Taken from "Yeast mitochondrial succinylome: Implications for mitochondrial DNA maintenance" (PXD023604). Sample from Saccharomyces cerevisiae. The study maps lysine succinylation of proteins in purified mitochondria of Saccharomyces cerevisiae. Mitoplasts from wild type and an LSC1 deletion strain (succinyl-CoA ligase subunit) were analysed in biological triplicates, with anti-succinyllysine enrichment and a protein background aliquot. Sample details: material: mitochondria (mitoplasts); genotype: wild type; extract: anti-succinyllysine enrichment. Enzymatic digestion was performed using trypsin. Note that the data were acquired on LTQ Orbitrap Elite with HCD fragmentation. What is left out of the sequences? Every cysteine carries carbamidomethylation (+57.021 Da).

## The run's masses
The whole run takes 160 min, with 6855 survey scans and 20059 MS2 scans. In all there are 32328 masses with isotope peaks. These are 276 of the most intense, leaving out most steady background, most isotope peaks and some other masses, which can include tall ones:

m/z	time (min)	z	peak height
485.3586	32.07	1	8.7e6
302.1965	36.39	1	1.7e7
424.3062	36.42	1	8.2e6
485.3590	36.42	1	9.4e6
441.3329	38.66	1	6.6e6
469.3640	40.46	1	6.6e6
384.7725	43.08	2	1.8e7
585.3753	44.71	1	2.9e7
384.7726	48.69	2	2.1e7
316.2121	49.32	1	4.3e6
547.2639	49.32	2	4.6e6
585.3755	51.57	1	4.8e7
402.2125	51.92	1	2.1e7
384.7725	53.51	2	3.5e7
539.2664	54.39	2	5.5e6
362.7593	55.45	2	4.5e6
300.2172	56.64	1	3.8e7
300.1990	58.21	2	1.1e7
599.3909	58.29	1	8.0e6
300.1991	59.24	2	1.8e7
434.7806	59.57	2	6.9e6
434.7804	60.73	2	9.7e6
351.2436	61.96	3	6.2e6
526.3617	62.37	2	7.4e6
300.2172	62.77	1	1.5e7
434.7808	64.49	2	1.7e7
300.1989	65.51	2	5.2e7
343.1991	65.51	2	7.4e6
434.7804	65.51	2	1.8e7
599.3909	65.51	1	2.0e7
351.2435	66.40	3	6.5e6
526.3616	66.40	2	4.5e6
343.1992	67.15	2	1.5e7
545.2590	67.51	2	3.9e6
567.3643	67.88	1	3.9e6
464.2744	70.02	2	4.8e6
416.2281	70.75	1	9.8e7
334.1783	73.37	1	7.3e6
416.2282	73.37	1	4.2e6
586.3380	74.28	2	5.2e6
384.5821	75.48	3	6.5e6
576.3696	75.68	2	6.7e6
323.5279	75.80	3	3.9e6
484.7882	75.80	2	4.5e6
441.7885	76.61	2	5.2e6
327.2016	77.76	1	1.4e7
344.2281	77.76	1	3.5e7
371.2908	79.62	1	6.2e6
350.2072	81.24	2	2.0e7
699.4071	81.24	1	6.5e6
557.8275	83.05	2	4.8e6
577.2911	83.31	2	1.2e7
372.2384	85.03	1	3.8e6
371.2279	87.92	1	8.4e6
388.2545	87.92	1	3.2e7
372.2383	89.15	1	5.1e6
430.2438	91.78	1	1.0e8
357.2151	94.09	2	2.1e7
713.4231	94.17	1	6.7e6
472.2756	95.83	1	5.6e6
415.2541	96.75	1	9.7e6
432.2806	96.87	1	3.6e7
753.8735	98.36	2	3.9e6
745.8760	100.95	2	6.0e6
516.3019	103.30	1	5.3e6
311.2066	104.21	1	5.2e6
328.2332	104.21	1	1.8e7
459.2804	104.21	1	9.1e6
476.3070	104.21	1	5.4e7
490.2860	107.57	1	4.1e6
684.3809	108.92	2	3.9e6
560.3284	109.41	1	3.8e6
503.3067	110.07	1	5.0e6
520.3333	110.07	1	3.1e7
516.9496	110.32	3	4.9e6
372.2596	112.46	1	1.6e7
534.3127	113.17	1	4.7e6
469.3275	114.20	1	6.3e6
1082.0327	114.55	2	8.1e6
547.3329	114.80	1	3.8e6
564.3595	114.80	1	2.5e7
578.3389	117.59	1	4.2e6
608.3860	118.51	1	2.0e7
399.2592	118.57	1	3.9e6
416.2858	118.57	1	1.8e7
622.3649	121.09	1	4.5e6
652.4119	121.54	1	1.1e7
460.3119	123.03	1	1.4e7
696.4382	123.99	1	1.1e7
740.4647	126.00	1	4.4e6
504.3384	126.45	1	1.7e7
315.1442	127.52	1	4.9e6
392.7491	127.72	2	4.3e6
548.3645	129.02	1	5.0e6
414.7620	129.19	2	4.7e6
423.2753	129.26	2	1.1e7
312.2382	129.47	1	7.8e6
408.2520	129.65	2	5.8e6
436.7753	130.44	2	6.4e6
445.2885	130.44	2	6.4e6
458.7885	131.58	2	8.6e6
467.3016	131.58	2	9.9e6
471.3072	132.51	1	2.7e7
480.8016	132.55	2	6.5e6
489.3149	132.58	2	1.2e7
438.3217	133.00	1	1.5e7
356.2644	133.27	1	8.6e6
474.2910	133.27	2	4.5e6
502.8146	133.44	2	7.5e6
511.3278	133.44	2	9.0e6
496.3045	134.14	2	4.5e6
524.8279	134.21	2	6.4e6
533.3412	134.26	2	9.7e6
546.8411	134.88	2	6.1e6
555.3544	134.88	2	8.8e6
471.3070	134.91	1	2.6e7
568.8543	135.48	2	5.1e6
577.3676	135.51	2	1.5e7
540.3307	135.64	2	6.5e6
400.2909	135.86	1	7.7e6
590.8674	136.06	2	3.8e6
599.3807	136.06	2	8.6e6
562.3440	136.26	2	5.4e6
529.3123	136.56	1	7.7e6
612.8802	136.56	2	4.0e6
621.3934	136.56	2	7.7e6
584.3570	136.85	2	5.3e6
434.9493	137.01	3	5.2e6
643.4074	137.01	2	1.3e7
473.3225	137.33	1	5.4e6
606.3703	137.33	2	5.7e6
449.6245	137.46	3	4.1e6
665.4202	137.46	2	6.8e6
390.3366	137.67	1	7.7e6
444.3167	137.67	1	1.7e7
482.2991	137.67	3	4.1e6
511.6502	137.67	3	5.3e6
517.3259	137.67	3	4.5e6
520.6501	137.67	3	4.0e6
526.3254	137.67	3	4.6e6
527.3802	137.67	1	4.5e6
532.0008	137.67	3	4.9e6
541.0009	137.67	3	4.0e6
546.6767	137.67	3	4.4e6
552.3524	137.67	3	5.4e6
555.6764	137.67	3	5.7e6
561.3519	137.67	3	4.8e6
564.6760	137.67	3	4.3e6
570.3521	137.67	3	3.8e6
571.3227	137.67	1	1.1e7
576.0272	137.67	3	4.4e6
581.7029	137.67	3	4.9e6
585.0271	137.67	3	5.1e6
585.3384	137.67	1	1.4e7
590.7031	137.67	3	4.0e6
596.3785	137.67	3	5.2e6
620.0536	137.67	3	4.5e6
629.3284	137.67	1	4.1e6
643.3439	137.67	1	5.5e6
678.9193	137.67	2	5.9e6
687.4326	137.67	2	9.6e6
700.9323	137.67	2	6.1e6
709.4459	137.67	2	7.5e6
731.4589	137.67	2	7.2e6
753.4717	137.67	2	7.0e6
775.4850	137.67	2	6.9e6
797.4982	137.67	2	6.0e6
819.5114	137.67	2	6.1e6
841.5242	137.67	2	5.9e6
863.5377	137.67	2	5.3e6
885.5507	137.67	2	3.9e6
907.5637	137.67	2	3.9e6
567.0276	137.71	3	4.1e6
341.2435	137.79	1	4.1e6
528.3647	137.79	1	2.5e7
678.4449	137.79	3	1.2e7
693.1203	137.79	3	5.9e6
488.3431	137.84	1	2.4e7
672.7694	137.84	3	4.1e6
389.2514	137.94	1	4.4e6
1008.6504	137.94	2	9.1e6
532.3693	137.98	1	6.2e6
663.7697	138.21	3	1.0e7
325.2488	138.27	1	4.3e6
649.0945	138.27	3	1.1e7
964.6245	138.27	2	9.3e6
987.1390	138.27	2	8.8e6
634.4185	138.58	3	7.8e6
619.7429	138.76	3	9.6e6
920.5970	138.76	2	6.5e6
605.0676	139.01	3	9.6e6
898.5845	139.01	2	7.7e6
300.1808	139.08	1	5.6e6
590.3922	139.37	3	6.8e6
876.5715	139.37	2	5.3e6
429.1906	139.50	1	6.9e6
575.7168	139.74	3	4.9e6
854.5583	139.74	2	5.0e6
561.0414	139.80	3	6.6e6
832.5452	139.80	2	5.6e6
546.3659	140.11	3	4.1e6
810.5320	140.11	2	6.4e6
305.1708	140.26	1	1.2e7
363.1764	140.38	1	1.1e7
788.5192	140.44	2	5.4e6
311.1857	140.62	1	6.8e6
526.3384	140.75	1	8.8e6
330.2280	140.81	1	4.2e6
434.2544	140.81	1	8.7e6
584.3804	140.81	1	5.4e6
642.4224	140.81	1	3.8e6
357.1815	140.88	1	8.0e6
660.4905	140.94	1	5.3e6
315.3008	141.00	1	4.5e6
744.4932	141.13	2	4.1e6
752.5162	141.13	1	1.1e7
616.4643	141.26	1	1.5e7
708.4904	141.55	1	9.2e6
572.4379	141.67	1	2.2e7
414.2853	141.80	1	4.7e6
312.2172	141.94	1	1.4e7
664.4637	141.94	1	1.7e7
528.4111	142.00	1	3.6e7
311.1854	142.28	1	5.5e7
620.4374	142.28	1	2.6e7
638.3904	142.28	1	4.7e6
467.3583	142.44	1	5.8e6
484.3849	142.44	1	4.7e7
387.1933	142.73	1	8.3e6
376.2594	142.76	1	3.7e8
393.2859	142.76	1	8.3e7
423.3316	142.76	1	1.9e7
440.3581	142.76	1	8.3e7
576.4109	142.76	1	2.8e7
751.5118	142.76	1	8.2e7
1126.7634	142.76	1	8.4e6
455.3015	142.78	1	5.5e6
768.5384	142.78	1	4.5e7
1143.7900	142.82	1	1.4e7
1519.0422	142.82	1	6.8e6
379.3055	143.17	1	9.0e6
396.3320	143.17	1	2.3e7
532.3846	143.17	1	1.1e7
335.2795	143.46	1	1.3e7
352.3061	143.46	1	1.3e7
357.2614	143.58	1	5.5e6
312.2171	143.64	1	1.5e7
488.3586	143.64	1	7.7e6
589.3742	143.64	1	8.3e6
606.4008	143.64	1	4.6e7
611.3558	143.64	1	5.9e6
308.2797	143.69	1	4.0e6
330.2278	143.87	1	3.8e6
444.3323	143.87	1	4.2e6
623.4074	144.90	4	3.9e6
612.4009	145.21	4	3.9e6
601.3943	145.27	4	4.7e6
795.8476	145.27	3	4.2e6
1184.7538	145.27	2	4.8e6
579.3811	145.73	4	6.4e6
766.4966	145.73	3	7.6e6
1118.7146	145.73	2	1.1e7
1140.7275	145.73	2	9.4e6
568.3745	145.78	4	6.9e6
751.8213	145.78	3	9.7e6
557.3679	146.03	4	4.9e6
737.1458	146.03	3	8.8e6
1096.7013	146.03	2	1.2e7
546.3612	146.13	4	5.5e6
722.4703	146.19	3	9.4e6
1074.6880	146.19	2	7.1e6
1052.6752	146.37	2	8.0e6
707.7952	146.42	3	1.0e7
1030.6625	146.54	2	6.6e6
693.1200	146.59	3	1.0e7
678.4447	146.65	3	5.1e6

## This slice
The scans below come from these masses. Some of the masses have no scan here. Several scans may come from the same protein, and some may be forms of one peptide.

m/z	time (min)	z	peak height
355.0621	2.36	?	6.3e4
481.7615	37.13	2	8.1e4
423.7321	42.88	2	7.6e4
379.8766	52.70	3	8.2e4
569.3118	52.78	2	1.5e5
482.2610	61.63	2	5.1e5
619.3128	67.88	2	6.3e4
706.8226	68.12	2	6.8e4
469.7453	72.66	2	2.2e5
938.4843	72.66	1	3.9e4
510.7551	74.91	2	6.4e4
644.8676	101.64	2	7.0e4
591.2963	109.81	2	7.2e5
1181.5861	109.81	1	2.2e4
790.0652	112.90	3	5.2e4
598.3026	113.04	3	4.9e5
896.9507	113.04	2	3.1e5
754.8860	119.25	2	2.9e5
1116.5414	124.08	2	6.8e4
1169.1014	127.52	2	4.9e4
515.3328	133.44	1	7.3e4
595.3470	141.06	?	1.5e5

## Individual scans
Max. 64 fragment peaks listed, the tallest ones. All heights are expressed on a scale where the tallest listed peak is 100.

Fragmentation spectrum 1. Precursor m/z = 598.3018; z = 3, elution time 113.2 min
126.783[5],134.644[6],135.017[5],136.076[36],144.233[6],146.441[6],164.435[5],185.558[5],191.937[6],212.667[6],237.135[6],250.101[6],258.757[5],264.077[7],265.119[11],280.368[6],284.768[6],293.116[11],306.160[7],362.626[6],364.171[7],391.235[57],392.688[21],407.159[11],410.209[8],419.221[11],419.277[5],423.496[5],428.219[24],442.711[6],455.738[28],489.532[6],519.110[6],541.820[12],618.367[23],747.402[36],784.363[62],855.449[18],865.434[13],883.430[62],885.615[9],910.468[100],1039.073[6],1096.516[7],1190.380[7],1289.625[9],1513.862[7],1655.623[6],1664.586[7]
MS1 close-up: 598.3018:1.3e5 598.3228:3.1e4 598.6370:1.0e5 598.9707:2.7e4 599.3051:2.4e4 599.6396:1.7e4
Peak assignments:
910.468  y7
784.363  b6
883.430  b7
391.235  y3
136.076  Imm-Y
747.402  y6
455.738  y7^2
618.367  y5
392.688  b6^2
265.119  YE-CO internal
407.159  YEN internal
293.116  YE internal
364.171  b5^2
237.135  b2
Candidates, best first:
#1 VHFK[Succinyl]DGVYENIPFK [0.90]
Protein: Cytochrome c oxidase subunit 8, mitochondrial (COX8, P04039)

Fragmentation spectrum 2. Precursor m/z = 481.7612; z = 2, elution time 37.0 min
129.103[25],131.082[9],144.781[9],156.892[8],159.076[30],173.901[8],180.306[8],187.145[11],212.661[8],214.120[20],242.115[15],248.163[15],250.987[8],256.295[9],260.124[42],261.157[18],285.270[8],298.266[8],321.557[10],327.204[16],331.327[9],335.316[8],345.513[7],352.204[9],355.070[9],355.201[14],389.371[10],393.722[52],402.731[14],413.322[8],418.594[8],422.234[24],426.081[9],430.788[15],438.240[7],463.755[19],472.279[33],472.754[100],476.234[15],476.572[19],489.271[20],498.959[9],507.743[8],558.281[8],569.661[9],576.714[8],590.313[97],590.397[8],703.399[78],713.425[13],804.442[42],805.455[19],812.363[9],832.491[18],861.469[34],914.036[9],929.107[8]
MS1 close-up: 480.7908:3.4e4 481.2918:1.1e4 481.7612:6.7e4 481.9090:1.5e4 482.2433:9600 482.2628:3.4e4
Peak assignments:
472.754  p-H2O^2
590.313  y4
703.399  y5
393.722  y6-H2O^2
804.442  y6
260.124  b3
861.469  y7
159.076  b2
129.103  y1-H2O
422.234  y7-H2O^2
489.271  y3
261.157  y2
242.115  b3-H2O
402.731  y6^2
355.201  b4-H2O
131.082  a2
352.204  y5^2
Candidates, best first:
#1 TGTLTK[Succinyl]NK [0.90]
#2 TGTLTKNK[Succinyl] [0.10]
Positional isomers that this scan does not fully resolve.
Protein: Plasma membrane ATPase 1 (PMA1, P05030) (or a close relative)

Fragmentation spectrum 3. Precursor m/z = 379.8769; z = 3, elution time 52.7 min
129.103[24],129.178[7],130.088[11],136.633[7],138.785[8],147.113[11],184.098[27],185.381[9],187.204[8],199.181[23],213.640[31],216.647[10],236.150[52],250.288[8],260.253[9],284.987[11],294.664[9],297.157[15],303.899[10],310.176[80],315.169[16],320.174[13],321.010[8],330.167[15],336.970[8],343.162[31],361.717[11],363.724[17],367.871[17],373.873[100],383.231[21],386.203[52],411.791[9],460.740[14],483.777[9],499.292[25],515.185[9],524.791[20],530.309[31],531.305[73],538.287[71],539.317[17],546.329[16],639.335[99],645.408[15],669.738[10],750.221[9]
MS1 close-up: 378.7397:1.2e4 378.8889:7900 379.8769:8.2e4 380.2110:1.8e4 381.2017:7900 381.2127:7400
Peak assignments:
373.873  p-H2O^3
639.335  y4
310.176  y2
538.287  y3
386.203  b4
499.292  b5
129.103  y1-H2O
524.791  y8-H2O^2
315.169  b3
297.157  b3-H2O
330.167  TK[Succinyl] internal
460.740  y7-H2O^2
320.174  y4^2
147.113  y1
130.088  y1-NH3
Candidates, best first:
#1 AKDALTK[Succinyl]YK [0.99]
Protein: Plasma membrane ATPase 1 (PMA1, P05030) (or a close relative)

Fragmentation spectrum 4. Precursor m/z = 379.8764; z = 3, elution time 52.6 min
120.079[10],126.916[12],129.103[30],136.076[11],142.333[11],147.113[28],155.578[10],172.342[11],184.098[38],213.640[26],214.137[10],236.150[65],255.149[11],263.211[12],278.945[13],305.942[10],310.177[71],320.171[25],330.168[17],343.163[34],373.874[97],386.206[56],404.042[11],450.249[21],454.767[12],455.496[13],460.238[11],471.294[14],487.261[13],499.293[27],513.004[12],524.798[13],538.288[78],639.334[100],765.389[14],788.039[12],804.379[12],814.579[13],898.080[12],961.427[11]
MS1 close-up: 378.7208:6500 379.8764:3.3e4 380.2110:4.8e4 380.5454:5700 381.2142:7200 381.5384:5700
The same precursor as scan 3 and at about the same time. Recurring here: scan 3's b4, b5, y1, y2, y3, y4 and y4^2.
Peak assignments:
639.334  y4
373.874  p-H2O^3
538.288  y3
310.177  y2
386.206  b4
129.103  y1-H2O
147.113  y1
499.293  b5
320.171  y4^2
330.168  TK[Succinyl] internal
471.294  a5
136.076  Imm-Y
Candidates, best first:
#1 AKDALTK[Succinyl]YK [0.99]
Protein: Plasma membrane ATPase 1 (PMA1, P05030) (or a close relative)

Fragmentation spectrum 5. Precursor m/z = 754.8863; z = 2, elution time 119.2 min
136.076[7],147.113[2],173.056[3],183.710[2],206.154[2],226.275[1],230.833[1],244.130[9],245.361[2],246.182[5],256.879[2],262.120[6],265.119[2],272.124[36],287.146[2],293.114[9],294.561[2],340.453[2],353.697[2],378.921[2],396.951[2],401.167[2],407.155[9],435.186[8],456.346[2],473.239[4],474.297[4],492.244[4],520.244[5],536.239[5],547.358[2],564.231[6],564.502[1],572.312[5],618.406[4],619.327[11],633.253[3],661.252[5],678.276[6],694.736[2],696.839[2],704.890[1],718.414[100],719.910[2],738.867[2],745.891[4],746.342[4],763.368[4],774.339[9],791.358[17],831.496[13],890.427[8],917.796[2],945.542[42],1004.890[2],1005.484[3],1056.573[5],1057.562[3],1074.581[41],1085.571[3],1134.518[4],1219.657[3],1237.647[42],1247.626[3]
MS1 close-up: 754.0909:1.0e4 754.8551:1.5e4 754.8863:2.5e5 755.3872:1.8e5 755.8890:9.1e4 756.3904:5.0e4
Peak assignments:
718.414  y5
945.542  y7
1237.647  y9
1074.581  y8
272.124  b3
791.358  b7
831.496  y6
619.327  y9^2
407.155  YEN internal
293.114  YE internal
244.130  a3
435.186  b4
136.076  Imm-Y
564.231  b5
678.276  b6
661.252  b6-NH3
246.182  y2
1056.573  y8-H2O
520.244  YENI internal
572.312  PFK[Succinyl]V internal
536.239  a5
473.239  PFK[Succinyl] internal
474.297  y3
763.368  a7
173.056  b2
1057.562  y8-NH3
147.113  y1
265.119  YE-CO internal
Candidates, best first:
#1 DGVYENIPFK[Succinyl]VK [0.99]
Protein: Cytochrome c oxidase subunit 8, mitochondrial (COX8, P04039)

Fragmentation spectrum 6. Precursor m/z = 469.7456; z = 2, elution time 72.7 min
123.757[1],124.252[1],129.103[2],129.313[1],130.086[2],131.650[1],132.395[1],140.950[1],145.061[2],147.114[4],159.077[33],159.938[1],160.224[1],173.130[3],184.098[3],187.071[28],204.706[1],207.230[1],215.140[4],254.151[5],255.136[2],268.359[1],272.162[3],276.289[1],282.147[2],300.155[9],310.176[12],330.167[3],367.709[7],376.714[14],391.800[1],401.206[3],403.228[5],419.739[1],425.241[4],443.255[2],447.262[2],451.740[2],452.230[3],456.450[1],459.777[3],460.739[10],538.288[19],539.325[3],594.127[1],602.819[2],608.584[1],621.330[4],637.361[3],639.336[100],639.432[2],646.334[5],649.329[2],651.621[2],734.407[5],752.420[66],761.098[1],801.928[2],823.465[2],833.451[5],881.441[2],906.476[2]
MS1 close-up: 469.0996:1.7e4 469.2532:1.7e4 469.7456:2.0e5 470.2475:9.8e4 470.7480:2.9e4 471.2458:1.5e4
Against scan 4, this peptide measures about 199.13 Da lighter. The peaks in common include that scan's y1, y2, y3 and y4. Shifted by that mass: that scan's b4 to 187.071 (b2 here), b5 to 300.155 (b3 here).
Peak assignments:
639.336  y4
752.420  y5
159.077  a2
187.071  b2
538.288  y3
376.714  y5^2
310.176  y2
460.739  p-H2O^2
300.155  b3
367.709  y5-H2O^2
734.407  y5-H2O
403.228  y6-H2O^2
147.114  y1
621.330  y4-H2O
215.140  LT internal
401.206  b4
272.162  a3
330.167  TK[Succinyl] internal
130.086  y1-NH3
129.103  y1-H2O
282.147  b3-H2O
823.465  y6
Candidates, best first:
#1 DALTK[Succinyl]YK [0.99]
Protein: Plasma membrane ATPase 1 (PMA1, P05030) (or a close relative)

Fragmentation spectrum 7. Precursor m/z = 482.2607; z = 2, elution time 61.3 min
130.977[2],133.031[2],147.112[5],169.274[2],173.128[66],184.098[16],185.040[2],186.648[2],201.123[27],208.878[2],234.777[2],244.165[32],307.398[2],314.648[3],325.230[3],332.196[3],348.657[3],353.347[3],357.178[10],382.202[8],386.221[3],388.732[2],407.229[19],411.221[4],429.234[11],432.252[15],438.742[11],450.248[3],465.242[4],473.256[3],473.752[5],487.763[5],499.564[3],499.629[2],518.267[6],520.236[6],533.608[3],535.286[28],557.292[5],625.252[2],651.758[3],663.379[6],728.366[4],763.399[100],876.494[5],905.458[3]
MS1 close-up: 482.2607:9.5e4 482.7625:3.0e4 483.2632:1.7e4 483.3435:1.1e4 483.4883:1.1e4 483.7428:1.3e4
Peak assignments:
763.399  y5
173.128  a2
244.165  y2
535.286  y4
201.123  b2
407.229  y3
438.742  y6^2
429.234  b3
357.178  K[Succinyl]Q internal
382.202  y5^2
520.236  K[Succinyl]QY internal
147.112  y1
557.292  b4
473.752  p-NH3^2
411.221  b3-H2O
473.256  p-H2O^2
Candidates, best first:
#1 SLK[Succinyl]QYPK [0.99]
Protein: Plasma membrane ATPase 1 (PMA1, P05030)

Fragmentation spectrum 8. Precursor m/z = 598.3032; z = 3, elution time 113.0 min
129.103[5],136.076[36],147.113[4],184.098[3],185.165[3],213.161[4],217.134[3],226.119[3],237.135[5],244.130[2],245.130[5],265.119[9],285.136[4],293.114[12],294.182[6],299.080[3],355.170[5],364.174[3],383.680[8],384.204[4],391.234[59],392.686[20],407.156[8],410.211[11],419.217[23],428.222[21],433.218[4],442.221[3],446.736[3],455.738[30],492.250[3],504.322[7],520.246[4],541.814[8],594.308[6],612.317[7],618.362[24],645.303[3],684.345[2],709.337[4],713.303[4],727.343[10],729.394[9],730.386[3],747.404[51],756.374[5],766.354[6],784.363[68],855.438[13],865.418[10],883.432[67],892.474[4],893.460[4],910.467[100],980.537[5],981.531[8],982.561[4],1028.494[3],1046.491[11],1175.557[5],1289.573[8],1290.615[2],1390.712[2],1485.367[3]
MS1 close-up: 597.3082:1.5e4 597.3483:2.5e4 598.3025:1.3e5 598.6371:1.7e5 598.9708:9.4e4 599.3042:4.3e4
Same precursor as scan 1 and at about the same time. Recurring here: that scan's b6, b6^2, b7, y3, y5, y6, y7 and y7^2.
Peak assignments:
910.467  y7
784.363  b6
883.432  b7
391.234  y3
747.404  y6
136.076  Imm-Y
455.738  y7^2
618.362  y5
392.686  b6^2
855.438  a7
293.114  YE internal
1046.491  b8
865.418  b7-H2O
727.343  b5
265.119  YE-CO internal
729.394  y6-H2O
407.156  YEN internal
383.680  b6-H2O^2
1289.573  b10
612.317  b4
504.322  y4
294.182  y2
594.308  b4-H2O
766.354  b6-H2O
237.135  b2
129.103  y1-H2O
355.170  b5-H2O^2
756.374  a6
245.130  PF internal
384.204  b3
285.136  HF internal
433.218  b7-H2O^2
709.337  b5-H2O
147.113  y1
1028.494  b8-H2O
442.221  b7^2
446.736  y7-H2O^2
364.174  b5^2
217.134  PF-CO internal
Candidates, best first:
#1 VHFK[Succinyl]DGVYENIPFK [0.85]
Protein: Cytochrome c oxidase subunit 8, mitochondrial (COX8, P04039)

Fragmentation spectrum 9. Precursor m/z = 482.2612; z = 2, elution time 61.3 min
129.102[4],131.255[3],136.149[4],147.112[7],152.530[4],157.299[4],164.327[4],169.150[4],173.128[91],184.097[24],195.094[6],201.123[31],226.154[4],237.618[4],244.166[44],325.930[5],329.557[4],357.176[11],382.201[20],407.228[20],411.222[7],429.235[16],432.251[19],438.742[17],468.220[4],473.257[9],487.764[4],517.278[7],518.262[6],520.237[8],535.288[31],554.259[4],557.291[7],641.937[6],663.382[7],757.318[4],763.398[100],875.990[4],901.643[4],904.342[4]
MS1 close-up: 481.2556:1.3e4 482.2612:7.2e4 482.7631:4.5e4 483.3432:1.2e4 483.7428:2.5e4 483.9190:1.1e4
Same precursor as scan 7 and at about the same time. Shared peaks include scan 7's b4, y1, y2, y3, y4, y5, y5^2 and y6^2.
Peak assignments:
763.398  y5
173.128  a2
244.166  y2
535.288  y4
201.123  b2
407.228  y3
382.201  y5^2
438.742  y6^2
429.235  b3
357.176  K[Succinyl]Q internal
473.257  p-H2O^2
520.237  K[Succinyl]QY internal
557.291  b4
517.278  y4-H2O
411.222  b3-H2O
147.112  y1
518.262  y4-NH3
129.102  y1-H2O
226.154  y2-H2O
Candidates, best first:
#1 SLK[Succinyl]QYPK [0.99]
Protein: Plasma membrane ATPase 1 (PMA1, P05030)

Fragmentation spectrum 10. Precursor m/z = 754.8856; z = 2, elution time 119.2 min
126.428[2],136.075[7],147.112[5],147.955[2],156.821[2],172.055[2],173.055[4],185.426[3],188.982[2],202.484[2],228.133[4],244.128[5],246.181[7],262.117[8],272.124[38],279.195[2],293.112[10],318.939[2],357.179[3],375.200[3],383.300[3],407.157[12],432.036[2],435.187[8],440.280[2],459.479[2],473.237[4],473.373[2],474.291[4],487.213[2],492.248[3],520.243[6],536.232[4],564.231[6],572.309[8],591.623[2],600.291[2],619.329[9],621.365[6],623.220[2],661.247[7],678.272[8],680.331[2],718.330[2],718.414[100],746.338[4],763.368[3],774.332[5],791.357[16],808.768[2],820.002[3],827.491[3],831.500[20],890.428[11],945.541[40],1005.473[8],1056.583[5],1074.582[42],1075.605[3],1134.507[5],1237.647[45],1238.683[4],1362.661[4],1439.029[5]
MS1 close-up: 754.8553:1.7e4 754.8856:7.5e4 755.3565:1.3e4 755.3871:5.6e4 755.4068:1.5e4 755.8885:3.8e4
Same precursor as scan 5 and at about the same time. Recurring here: scan 5's y2, y3, y5, y6, y7, y8, y9 and y9^2.
Peak assignments:
718.414  y5
1237.647  y9
1074.582  y8
945.541  y7
272.124  b3
831.500  y6
791.357  b7
407.157  YEN internal
293.112  YE internal
619.329  y9^2
435.187  b4
678.272  b6
572.309  PFK[Succinyl]V internal
136.075  Imm-Y
661.247  b6-NH3
246.181  y2
621.365  y4
564.231  b5
520.243  YENI internal
244.128  a3
147.112  y1
774.332  b7-NH3
228.133  NI internal
536.232  a5
474.291  y3
473.237  PFK[Succinyl] internal
173.055  b2
1362.661  b11
763.368  a7
357.179  ENI internal
Candidates, best first:
#1 DGVYENIPFK[Succinyl]VK [0.99]
Protein: Cytochrome c oxidase subunit 8, mitochondrial (COX8, P04039)

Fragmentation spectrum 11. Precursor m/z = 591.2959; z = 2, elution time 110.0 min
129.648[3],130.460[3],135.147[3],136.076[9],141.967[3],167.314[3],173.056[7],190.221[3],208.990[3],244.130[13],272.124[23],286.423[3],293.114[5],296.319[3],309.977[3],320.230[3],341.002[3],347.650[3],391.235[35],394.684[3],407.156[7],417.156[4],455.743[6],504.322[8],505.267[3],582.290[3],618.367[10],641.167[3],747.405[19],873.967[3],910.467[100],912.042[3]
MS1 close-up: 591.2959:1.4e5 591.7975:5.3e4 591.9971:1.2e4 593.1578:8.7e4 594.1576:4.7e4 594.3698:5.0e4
Against scan 10, this peptide measures about 327.18 Da lighter. Recurring here: that scan's b2 and b3. Shifted by that mass: that scan's y5 to 391.235 (y3 here), y6 to 504.322 (y4 here), y7 to 618.367 (y5 here), y8 to 747.405 (y6 here), y9 to 910.467 (y7 here).
Peak assignments:
910.467  y7
391.235  y3
272.124  b3
747.405  y6
244.130  a3
618.367  y5
136.076  Imm-Y
504.322  y4
173.056  b2
407.156  YEN internal
455.743  y7^2
293.114  YE internal
505.267  y8^2
582.290  p-H2O^2
Candidates, best first:
#1 DGVYENIPFK [0.99]
Protein: Cytochrome c oxidase subunit 8, mitochondrial (COX8, P04039)

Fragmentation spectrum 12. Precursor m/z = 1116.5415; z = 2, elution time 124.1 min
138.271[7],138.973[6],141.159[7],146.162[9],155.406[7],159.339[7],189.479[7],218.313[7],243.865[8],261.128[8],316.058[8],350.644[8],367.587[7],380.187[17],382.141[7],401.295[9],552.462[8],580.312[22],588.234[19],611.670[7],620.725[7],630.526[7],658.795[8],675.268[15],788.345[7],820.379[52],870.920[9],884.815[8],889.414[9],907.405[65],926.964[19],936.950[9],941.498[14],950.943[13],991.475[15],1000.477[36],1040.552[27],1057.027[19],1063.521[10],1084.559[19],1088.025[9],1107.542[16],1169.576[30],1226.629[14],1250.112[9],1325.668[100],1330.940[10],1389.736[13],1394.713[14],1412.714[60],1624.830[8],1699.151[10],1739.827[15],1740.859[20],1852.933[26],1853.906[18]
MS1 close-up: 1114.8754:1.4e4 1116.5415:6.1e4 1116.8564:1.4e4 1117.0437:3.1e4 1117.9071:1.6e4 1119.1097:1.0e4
Peak assignments:
1325.668  b12
907.405  y8
1412.714  b13
820.379  y7
1000.477  b18^2
1169.576  b10
1040.552  b9
1852.933  b17
580.312  b5
1057.027  b19^2
588.234  PDDLM[Oxidation] internal
926.964  b17^2
380.187  y3
1107.542  p-H2O^2
991.475  b18-H2O^2
1739.827  b16
1226.629  b11
1394.713  b13-H2O
950.943  y17-H2O^2
1063.521  y10
889.414  y8-H2O
261.128  LM[Oxidation] internal
Candidates, best first:
#1 LSLHEPYTVEGVSPDDLM[Oxidation]LT [0.99]
Protein: Plasma membrane ATPase 1 (PMA1, P05030) (or a close relative)

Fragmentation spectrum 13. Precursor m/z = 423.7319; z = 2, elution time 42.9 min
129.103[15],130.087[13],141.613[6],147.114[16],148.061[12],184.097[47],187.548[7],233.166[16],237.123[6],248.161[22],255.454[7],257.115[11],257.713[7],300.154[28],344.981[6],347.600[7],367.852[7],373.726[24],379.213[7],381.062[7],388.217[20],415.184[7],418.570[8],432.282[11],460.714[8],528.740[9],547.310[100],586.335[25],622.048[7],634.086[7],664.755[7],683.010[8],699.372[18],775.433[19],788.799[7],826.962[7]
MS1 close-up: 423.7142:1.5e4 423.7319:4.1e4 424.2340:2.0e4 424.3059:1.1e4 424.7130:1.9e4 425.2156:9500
Peak assignments:
547.310  y5
300.154  b2
248.161  y2
388.217  y6^2
775.433  y6
147.114  y1
129.103  y1-H2O
130.087  y1-NH3
432.282  y4
379.213  y6-H2O^2
415.184  b3
Candidates, best first:
#1 AK[Succinyl]DALTK [0.85]
Protein: Plasma membrane ATPase 1 (PMA1, P05030) (or a close relative)

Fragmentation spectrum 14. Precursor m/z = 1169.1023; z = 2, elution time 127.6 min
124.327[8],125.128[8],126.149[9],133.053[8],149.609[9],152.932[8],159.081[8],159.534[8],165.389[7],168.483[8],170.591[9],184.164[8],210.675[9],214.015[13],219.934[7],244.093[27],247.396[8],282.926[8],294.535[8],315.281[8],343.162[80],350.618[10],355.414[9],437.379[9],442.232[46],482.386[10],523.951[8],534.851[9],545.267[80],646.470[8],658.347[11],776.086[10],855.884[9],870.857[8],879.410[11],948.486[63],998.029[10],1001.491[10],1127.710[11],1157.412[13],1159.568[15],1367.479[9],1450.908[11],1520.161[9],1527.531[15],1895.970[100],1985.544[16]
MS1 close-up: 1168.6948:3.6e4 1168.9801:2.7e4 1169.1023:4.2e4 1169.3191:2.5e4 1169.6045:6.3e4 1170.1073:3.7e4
Peak assignments:
1895.970  y18
343.162  b3
545.267  y5
948.486  y18^2
442.232  b4
244.093  b2
1159.568  y11
658.347  y6
998.029  y19^2
Candidates, best first:
#1 NEVVPGDILQLEDGTVIPTDGR [0.90]
Protein: Plasma membrane ATPase 1 (PMA1, P05030)

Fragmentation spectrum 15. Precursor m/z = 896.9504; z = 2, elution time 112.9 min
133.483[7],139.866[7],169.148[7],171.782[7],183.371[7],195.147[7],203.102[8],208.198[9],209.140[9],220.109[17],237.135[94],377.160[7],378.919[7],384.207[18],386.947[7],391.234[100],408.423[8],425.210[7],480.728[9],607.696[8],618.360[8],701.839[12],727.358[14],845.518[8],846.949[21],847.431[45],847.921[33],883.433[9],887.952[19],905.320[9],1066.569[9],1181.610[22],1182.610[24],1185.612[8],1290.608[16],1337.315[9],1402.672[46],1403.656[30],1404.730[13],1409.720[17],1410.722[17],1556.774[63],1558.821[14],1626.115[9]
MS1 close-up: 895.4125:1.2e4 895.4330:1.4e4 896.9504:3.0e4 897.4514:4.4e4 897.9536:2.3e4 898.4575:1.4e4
Same neutral mass as scan 8, at another charge and at about the same time. The peaks in common include that scan's b2, b3, b5, b7, y3 and y5.
Peak assignments:
391.234  y3
237.135  b2
1556.774  y12
1402.672  b11
847.431  y13^2
1182.610  y10 M+1
1181.610  y10
887.952  p-H2O^2
384.207  b3
1410.722  y11 M+1
1409.720  y11
727.358  b5
701.839  b11^2
883.433  b7
209.140  a2
1066.569  y9
618.360  y5
Candidates, best first:
#1 VHFK[Succinyl]DGVYENIPFK [0.90]
Protein: Cytochrome c oxidase subunit 8, mitochondrial (COX8, P04039)

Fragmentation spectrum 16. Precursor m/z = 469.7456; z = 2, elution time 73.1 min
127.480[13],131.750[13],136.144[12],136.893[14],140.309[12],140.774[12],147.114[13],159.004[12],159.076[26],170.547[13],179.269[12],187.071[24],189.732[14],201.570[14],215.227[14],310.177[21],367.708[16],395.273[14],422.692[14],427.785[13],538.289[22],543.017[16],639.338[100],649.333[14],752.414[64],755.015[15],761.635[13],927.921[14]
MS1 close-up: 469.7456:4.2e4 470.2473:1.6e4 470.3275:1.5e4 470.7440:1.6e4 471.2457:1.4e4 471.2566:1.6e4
The same precursor as scan 6 and at about the same time. Recurring here: scan 6's b2, y1, y2, y3, y4 and y5.
Peak assignments:
639.338  y4
752.414  y5
159.076  a2
187.071  b2
538.289  y3
310.177  y2
367.708  y5-H2O^2
147.114  y1
Candidates, best first:
#1 DALTK[Succinyl]YK [0.99]
Protein: Plasma membrane ATPase 1 (PMA1, P05030) (or a close relative)

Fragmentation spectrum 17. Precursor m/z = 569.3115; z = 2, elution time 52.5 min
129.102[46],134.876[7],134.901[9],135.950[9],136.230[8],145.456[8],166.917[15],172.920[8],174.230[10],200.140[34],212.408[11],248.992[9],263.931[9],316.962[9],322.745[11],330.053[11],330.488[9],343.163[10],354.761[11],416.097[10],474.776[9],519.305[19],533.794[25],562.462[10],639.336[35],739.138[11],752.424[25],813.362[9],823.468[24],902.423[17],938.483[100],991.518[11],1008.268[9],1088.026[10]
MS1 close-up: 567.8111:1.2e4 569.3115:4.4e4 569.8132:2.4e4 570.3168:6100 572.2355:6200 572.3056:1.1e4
Against scan 6, the neutral mass is about 199.13 Da heavier. Recurring here: scan 6's y4, y5 and y6.
Peak assignments:
938.483  y7
129.102  y1-H2O
639.336  y4
200.140  b2
752.424  y5
533.794  y8^2
823.468  y6
991.518  b8
Candidates, best first:
#1 AKDALTK[Succinyl]YK [0.95]
Protein: Plasma membrane ATPase 1 (PMA1, P05030) (or a close relative)

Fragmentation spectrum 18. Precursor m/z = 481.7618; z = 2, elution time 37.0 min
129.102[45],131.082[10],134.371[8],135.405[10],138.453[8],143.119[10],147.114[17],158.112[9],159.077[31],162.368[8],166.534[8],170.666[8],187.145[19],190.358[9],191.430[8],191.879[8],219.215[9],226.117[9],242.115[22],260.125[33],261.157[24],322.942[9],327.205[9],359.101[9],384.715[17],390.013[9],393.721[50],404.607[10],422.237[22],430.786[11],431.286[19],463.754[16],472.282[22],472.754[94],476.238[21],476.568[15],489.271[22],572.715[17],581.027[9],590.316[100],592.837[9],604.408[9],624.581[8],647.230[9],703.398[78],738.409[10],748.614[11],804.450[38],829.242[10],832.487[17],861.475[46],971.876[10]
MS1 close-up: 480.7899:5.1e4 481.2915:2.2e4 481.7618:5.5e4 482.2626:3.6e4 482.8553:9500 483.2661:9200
Same precursor as scan 2 and at about the same time. The peaks in common include scan 2's b2, b3, y2, y3, y4, y5, y6 and y7.
Peak assignments:
590.316  y4
472.754  p-H2O^2
703.398  y5
393.721  y6-H2O^2
861.475  y7
129.102  y1-H2O
804.450  y6
260.125  b3
159.077  b2
261.157  y2
422.237  y7-H2O^2
489.271  y3
242.115  b3-H2O
147.114  y1
131.082  a2
Candidates, best first:
#1 TGTLTK[Succinyl]NK [0.99]
Protein: Plasma membrane ATPase 1 (PMA1, P05030) (or a close relative)

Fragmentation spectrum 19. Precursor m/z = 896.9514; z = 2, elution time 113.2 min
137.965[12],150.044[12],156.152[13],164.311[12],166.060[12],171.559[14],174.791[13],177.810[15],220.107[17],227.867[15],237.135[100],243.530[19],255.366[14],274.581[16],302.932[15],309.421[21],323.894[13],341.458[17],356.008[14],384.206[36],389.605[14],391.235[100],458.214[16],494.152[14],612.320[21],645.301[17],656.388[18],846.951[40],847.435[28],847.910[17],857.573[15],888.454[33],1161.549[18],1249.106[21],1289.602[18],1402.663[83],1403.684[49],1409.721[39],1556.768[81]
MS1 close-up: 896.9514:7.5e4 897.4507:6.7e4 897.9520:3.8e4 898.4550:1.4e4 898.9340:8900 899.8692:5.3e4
Peak assignments:
237.135  b2
391.235  y3
1402.663  b11
1556.768  y12
1409.721  y11
384.206  b3
888.454  p-NH3^2
847.435  y13^2
612.320  b4
1289.602  b10
645.301  b10^2
Candidates, best first:
#1 VHFK[Succinyl]DGVYENIPFK [0.40]
Protein: Cytochrome c oxidase subunit 8, mitochondrial (COX8, P04039), if the peptide is right

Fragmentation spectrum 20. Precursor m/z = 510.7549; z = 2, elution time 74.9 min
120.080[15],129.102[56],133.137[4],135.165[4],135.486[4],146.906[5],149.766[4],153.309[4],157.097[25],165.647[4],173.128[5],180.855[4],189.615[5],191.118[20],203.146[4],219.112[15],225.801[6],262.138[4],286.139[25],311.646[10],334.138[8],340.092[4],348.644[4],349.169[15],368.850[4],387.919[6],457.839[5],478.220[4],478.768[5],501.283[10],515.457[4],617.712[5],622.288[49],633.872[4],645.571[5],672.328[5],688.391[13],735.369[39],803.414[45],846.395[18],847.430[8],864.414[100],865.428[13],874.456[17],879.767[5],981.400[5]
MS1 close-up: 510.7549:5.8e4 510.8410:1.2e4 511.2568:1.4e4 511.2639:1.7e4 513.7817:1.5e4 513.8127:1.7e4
Peak assignments:
864.414  y7
129.102  a2
622.288  y5
735.369  y6
286.139  b3
157.097  b2
846.395  y7-H2O
349.169  y3
311.646  y5^2
672.328  b6
262.138  y2
Candidates, best first:
#1 GVEILCSDK [0.98]
Protein: Plasma membrane ATPase 1 (PMA1, P05030) (or a close relative)

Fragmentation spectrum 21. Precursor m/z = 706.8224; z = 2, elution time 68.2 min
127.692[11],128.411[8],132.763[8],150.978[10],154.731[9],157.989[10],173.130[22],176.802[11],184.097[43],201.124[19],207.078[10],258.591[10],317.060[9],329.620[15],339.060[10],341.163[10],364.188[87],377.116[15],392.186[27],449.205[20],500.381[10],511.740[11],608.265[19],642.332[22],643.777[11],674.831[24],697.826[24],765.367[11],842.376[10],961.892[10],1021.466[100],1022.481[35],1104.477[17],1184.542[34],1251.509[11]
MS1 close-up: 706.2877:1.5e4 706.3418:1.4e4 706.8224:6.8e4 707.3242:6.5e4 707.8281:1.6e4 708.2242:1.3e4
Peak assignments:
1021.466  y9
364.188  a2
1022.481  b8
1184.542  y10
392.186  b2
674.831  p-CH4SO^2
697.826  p-H2O^2
449.205  b3
201.124  a1
511.740  b8^2
Candidates, best first:
#1 K[Succinyl]YGLNQM[Oxidation]ADEK [0.90]
Protein: Plasma membrane ATPase 1 (PMA1, P05030)

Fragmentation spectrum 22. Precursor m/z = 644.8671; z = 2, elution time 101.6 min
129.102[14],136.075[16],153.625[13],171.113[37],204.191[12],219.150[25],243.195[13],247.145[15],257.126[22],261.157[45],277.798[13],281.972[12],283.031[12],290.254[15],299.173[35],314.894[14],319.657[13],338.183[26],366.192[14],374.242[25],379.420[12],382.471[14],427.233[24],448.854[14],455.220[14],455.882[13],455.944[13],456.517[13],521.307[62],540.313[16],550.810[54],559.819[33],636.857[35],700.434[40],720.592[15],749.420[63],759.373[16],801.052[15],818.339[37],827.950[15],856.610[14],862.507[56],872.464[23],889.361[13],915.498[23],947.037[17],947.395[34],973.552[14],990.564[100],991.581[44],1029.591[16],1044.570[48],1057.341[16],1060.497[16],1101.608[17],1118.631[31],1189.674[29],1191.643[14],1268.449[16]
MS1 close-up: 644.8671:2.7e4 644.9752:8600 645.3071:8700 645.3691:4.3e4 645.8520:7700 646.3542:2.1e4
Peak assignments:
990.564  y7
749.420  y5
521.307  y4
862.507  y6
261.157  y2
171.113  b2
299.173  b3
559.819  y8^2
1118.631  y8
1189.674  y9
374.242  y3
427.233  b4
915.498  b7
257.126  QQ internal
1101.608  y8-NH3
540.313  b5
129.102  y1-H2O
973.552  y7-NH3
Candidates, best first:
#1 VAQQLK[Succinyl]FLNK [0.99]
Protein: Large ribosomal subunit protein mL61 (MRP49, P32388)

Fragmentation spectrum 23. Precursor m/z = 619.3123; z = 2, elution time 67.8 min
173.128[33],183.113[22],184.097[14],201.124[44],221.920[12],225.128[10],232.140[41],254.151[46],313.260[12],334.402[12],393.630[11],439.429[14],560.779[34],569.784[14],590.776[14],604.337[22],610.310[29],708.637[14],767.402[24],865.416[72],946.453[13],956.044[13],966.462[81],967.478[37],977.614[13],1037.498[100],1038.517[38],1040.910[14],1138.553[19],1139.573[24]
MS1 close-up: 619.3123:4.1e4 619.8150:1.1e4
Peak assignments:
1037.498  y10
966.462  y9
865.416  y8
254.151  b3-H2O
201.124  b2
232.140  y2
560.779  y11-H2O^2
173.128  a2
610.310  p-H2O^2
183.113  b2-H2O
1138.553  y11
569.784  y11^2
Candidates, best first:
#1 VTATGDNTFVGR [0.90]
Protein: Plasma membrane ATPase 1 (PMA1, P05030) (or a close relative)

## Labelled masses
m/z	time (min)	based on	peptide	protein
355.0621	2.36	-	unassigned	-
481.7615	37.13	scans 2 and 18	TGTLTK[Succinyl]NK	PMA1 (or a close relative)
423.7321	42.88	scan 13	AK[Succinyl]DALTK	PMA1 (or a close relative)
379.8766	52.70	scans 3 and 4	AKDALTK[Succinyl]YK	PMA1 (or a close relative)
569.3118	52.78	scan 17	AKDALTK[Succinyl]YK	PMA1 (or a close relative)
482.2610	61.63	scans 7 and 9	SLK[Succinyl]QYPK	PMA1
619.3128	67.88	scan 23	VTATGDNTFVGR	PMA1 (or a close relative)
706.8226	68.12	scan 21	K[Succinyl]YGLNQM[Oxidation]ADEK	PMA1
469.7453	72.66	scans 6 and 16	DALTK[Succinyl]YK	PMA1 (or a close relative)
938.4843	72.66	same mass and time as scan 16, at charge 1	DALTK[Succinyl]YK	PMA1 (or a close relative)
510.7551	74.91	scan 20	GVEILCSDK	PMA1 (or a close relative)
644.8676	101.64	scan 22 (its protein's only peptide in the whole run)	VAQQLK[Succinyl]FLNK	MRP49 (rests on one peptide)
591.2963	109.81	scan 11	DGVYENIPFK	COX8
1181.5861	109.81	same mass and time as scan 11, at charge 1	DGVYENIPFK	COX8
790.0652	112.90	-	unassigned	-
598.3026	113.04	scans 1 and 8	VHFK[Succinyl]DGVYENIPFK	COX8
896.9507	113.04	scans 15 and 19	VHFK[Succinyl]DGVYENIPFK	COX8
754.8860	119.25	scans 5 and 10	DGVYENIPFK[Succinyl]VK	COX8
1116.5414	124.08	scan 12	LSLHEPYTVEGVSPDDLM[Oxidation]LT	PMA1 (or a close relative)
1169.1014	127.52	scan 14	NEVVPGDILQLEDGTVIPTDGR	PMA1
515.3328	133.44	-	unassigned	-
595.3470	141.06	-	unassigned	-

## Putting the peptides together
- Scans 1, 5, 8, 10, 11 and 15: 3 peptides of Cytochrome c oxidase subunit 8, mitochondrial (COX8, P04039). These scans cover residues 28-43 of its 78 residues. Scan 19 may belong here too.
- Scans 2, 3, 4, 6, 7, 9, 12, 13, 14, 16, 17, 18, 20, 21 and 23: 10 peptides of Plasma membrane ATPase 1 (PMA1, P05030). These scans cover residues 99-109, 194-215, 260-271, 371-407 and 429-444 of its 918 residues. 7 of the peptides could also come from a close relative.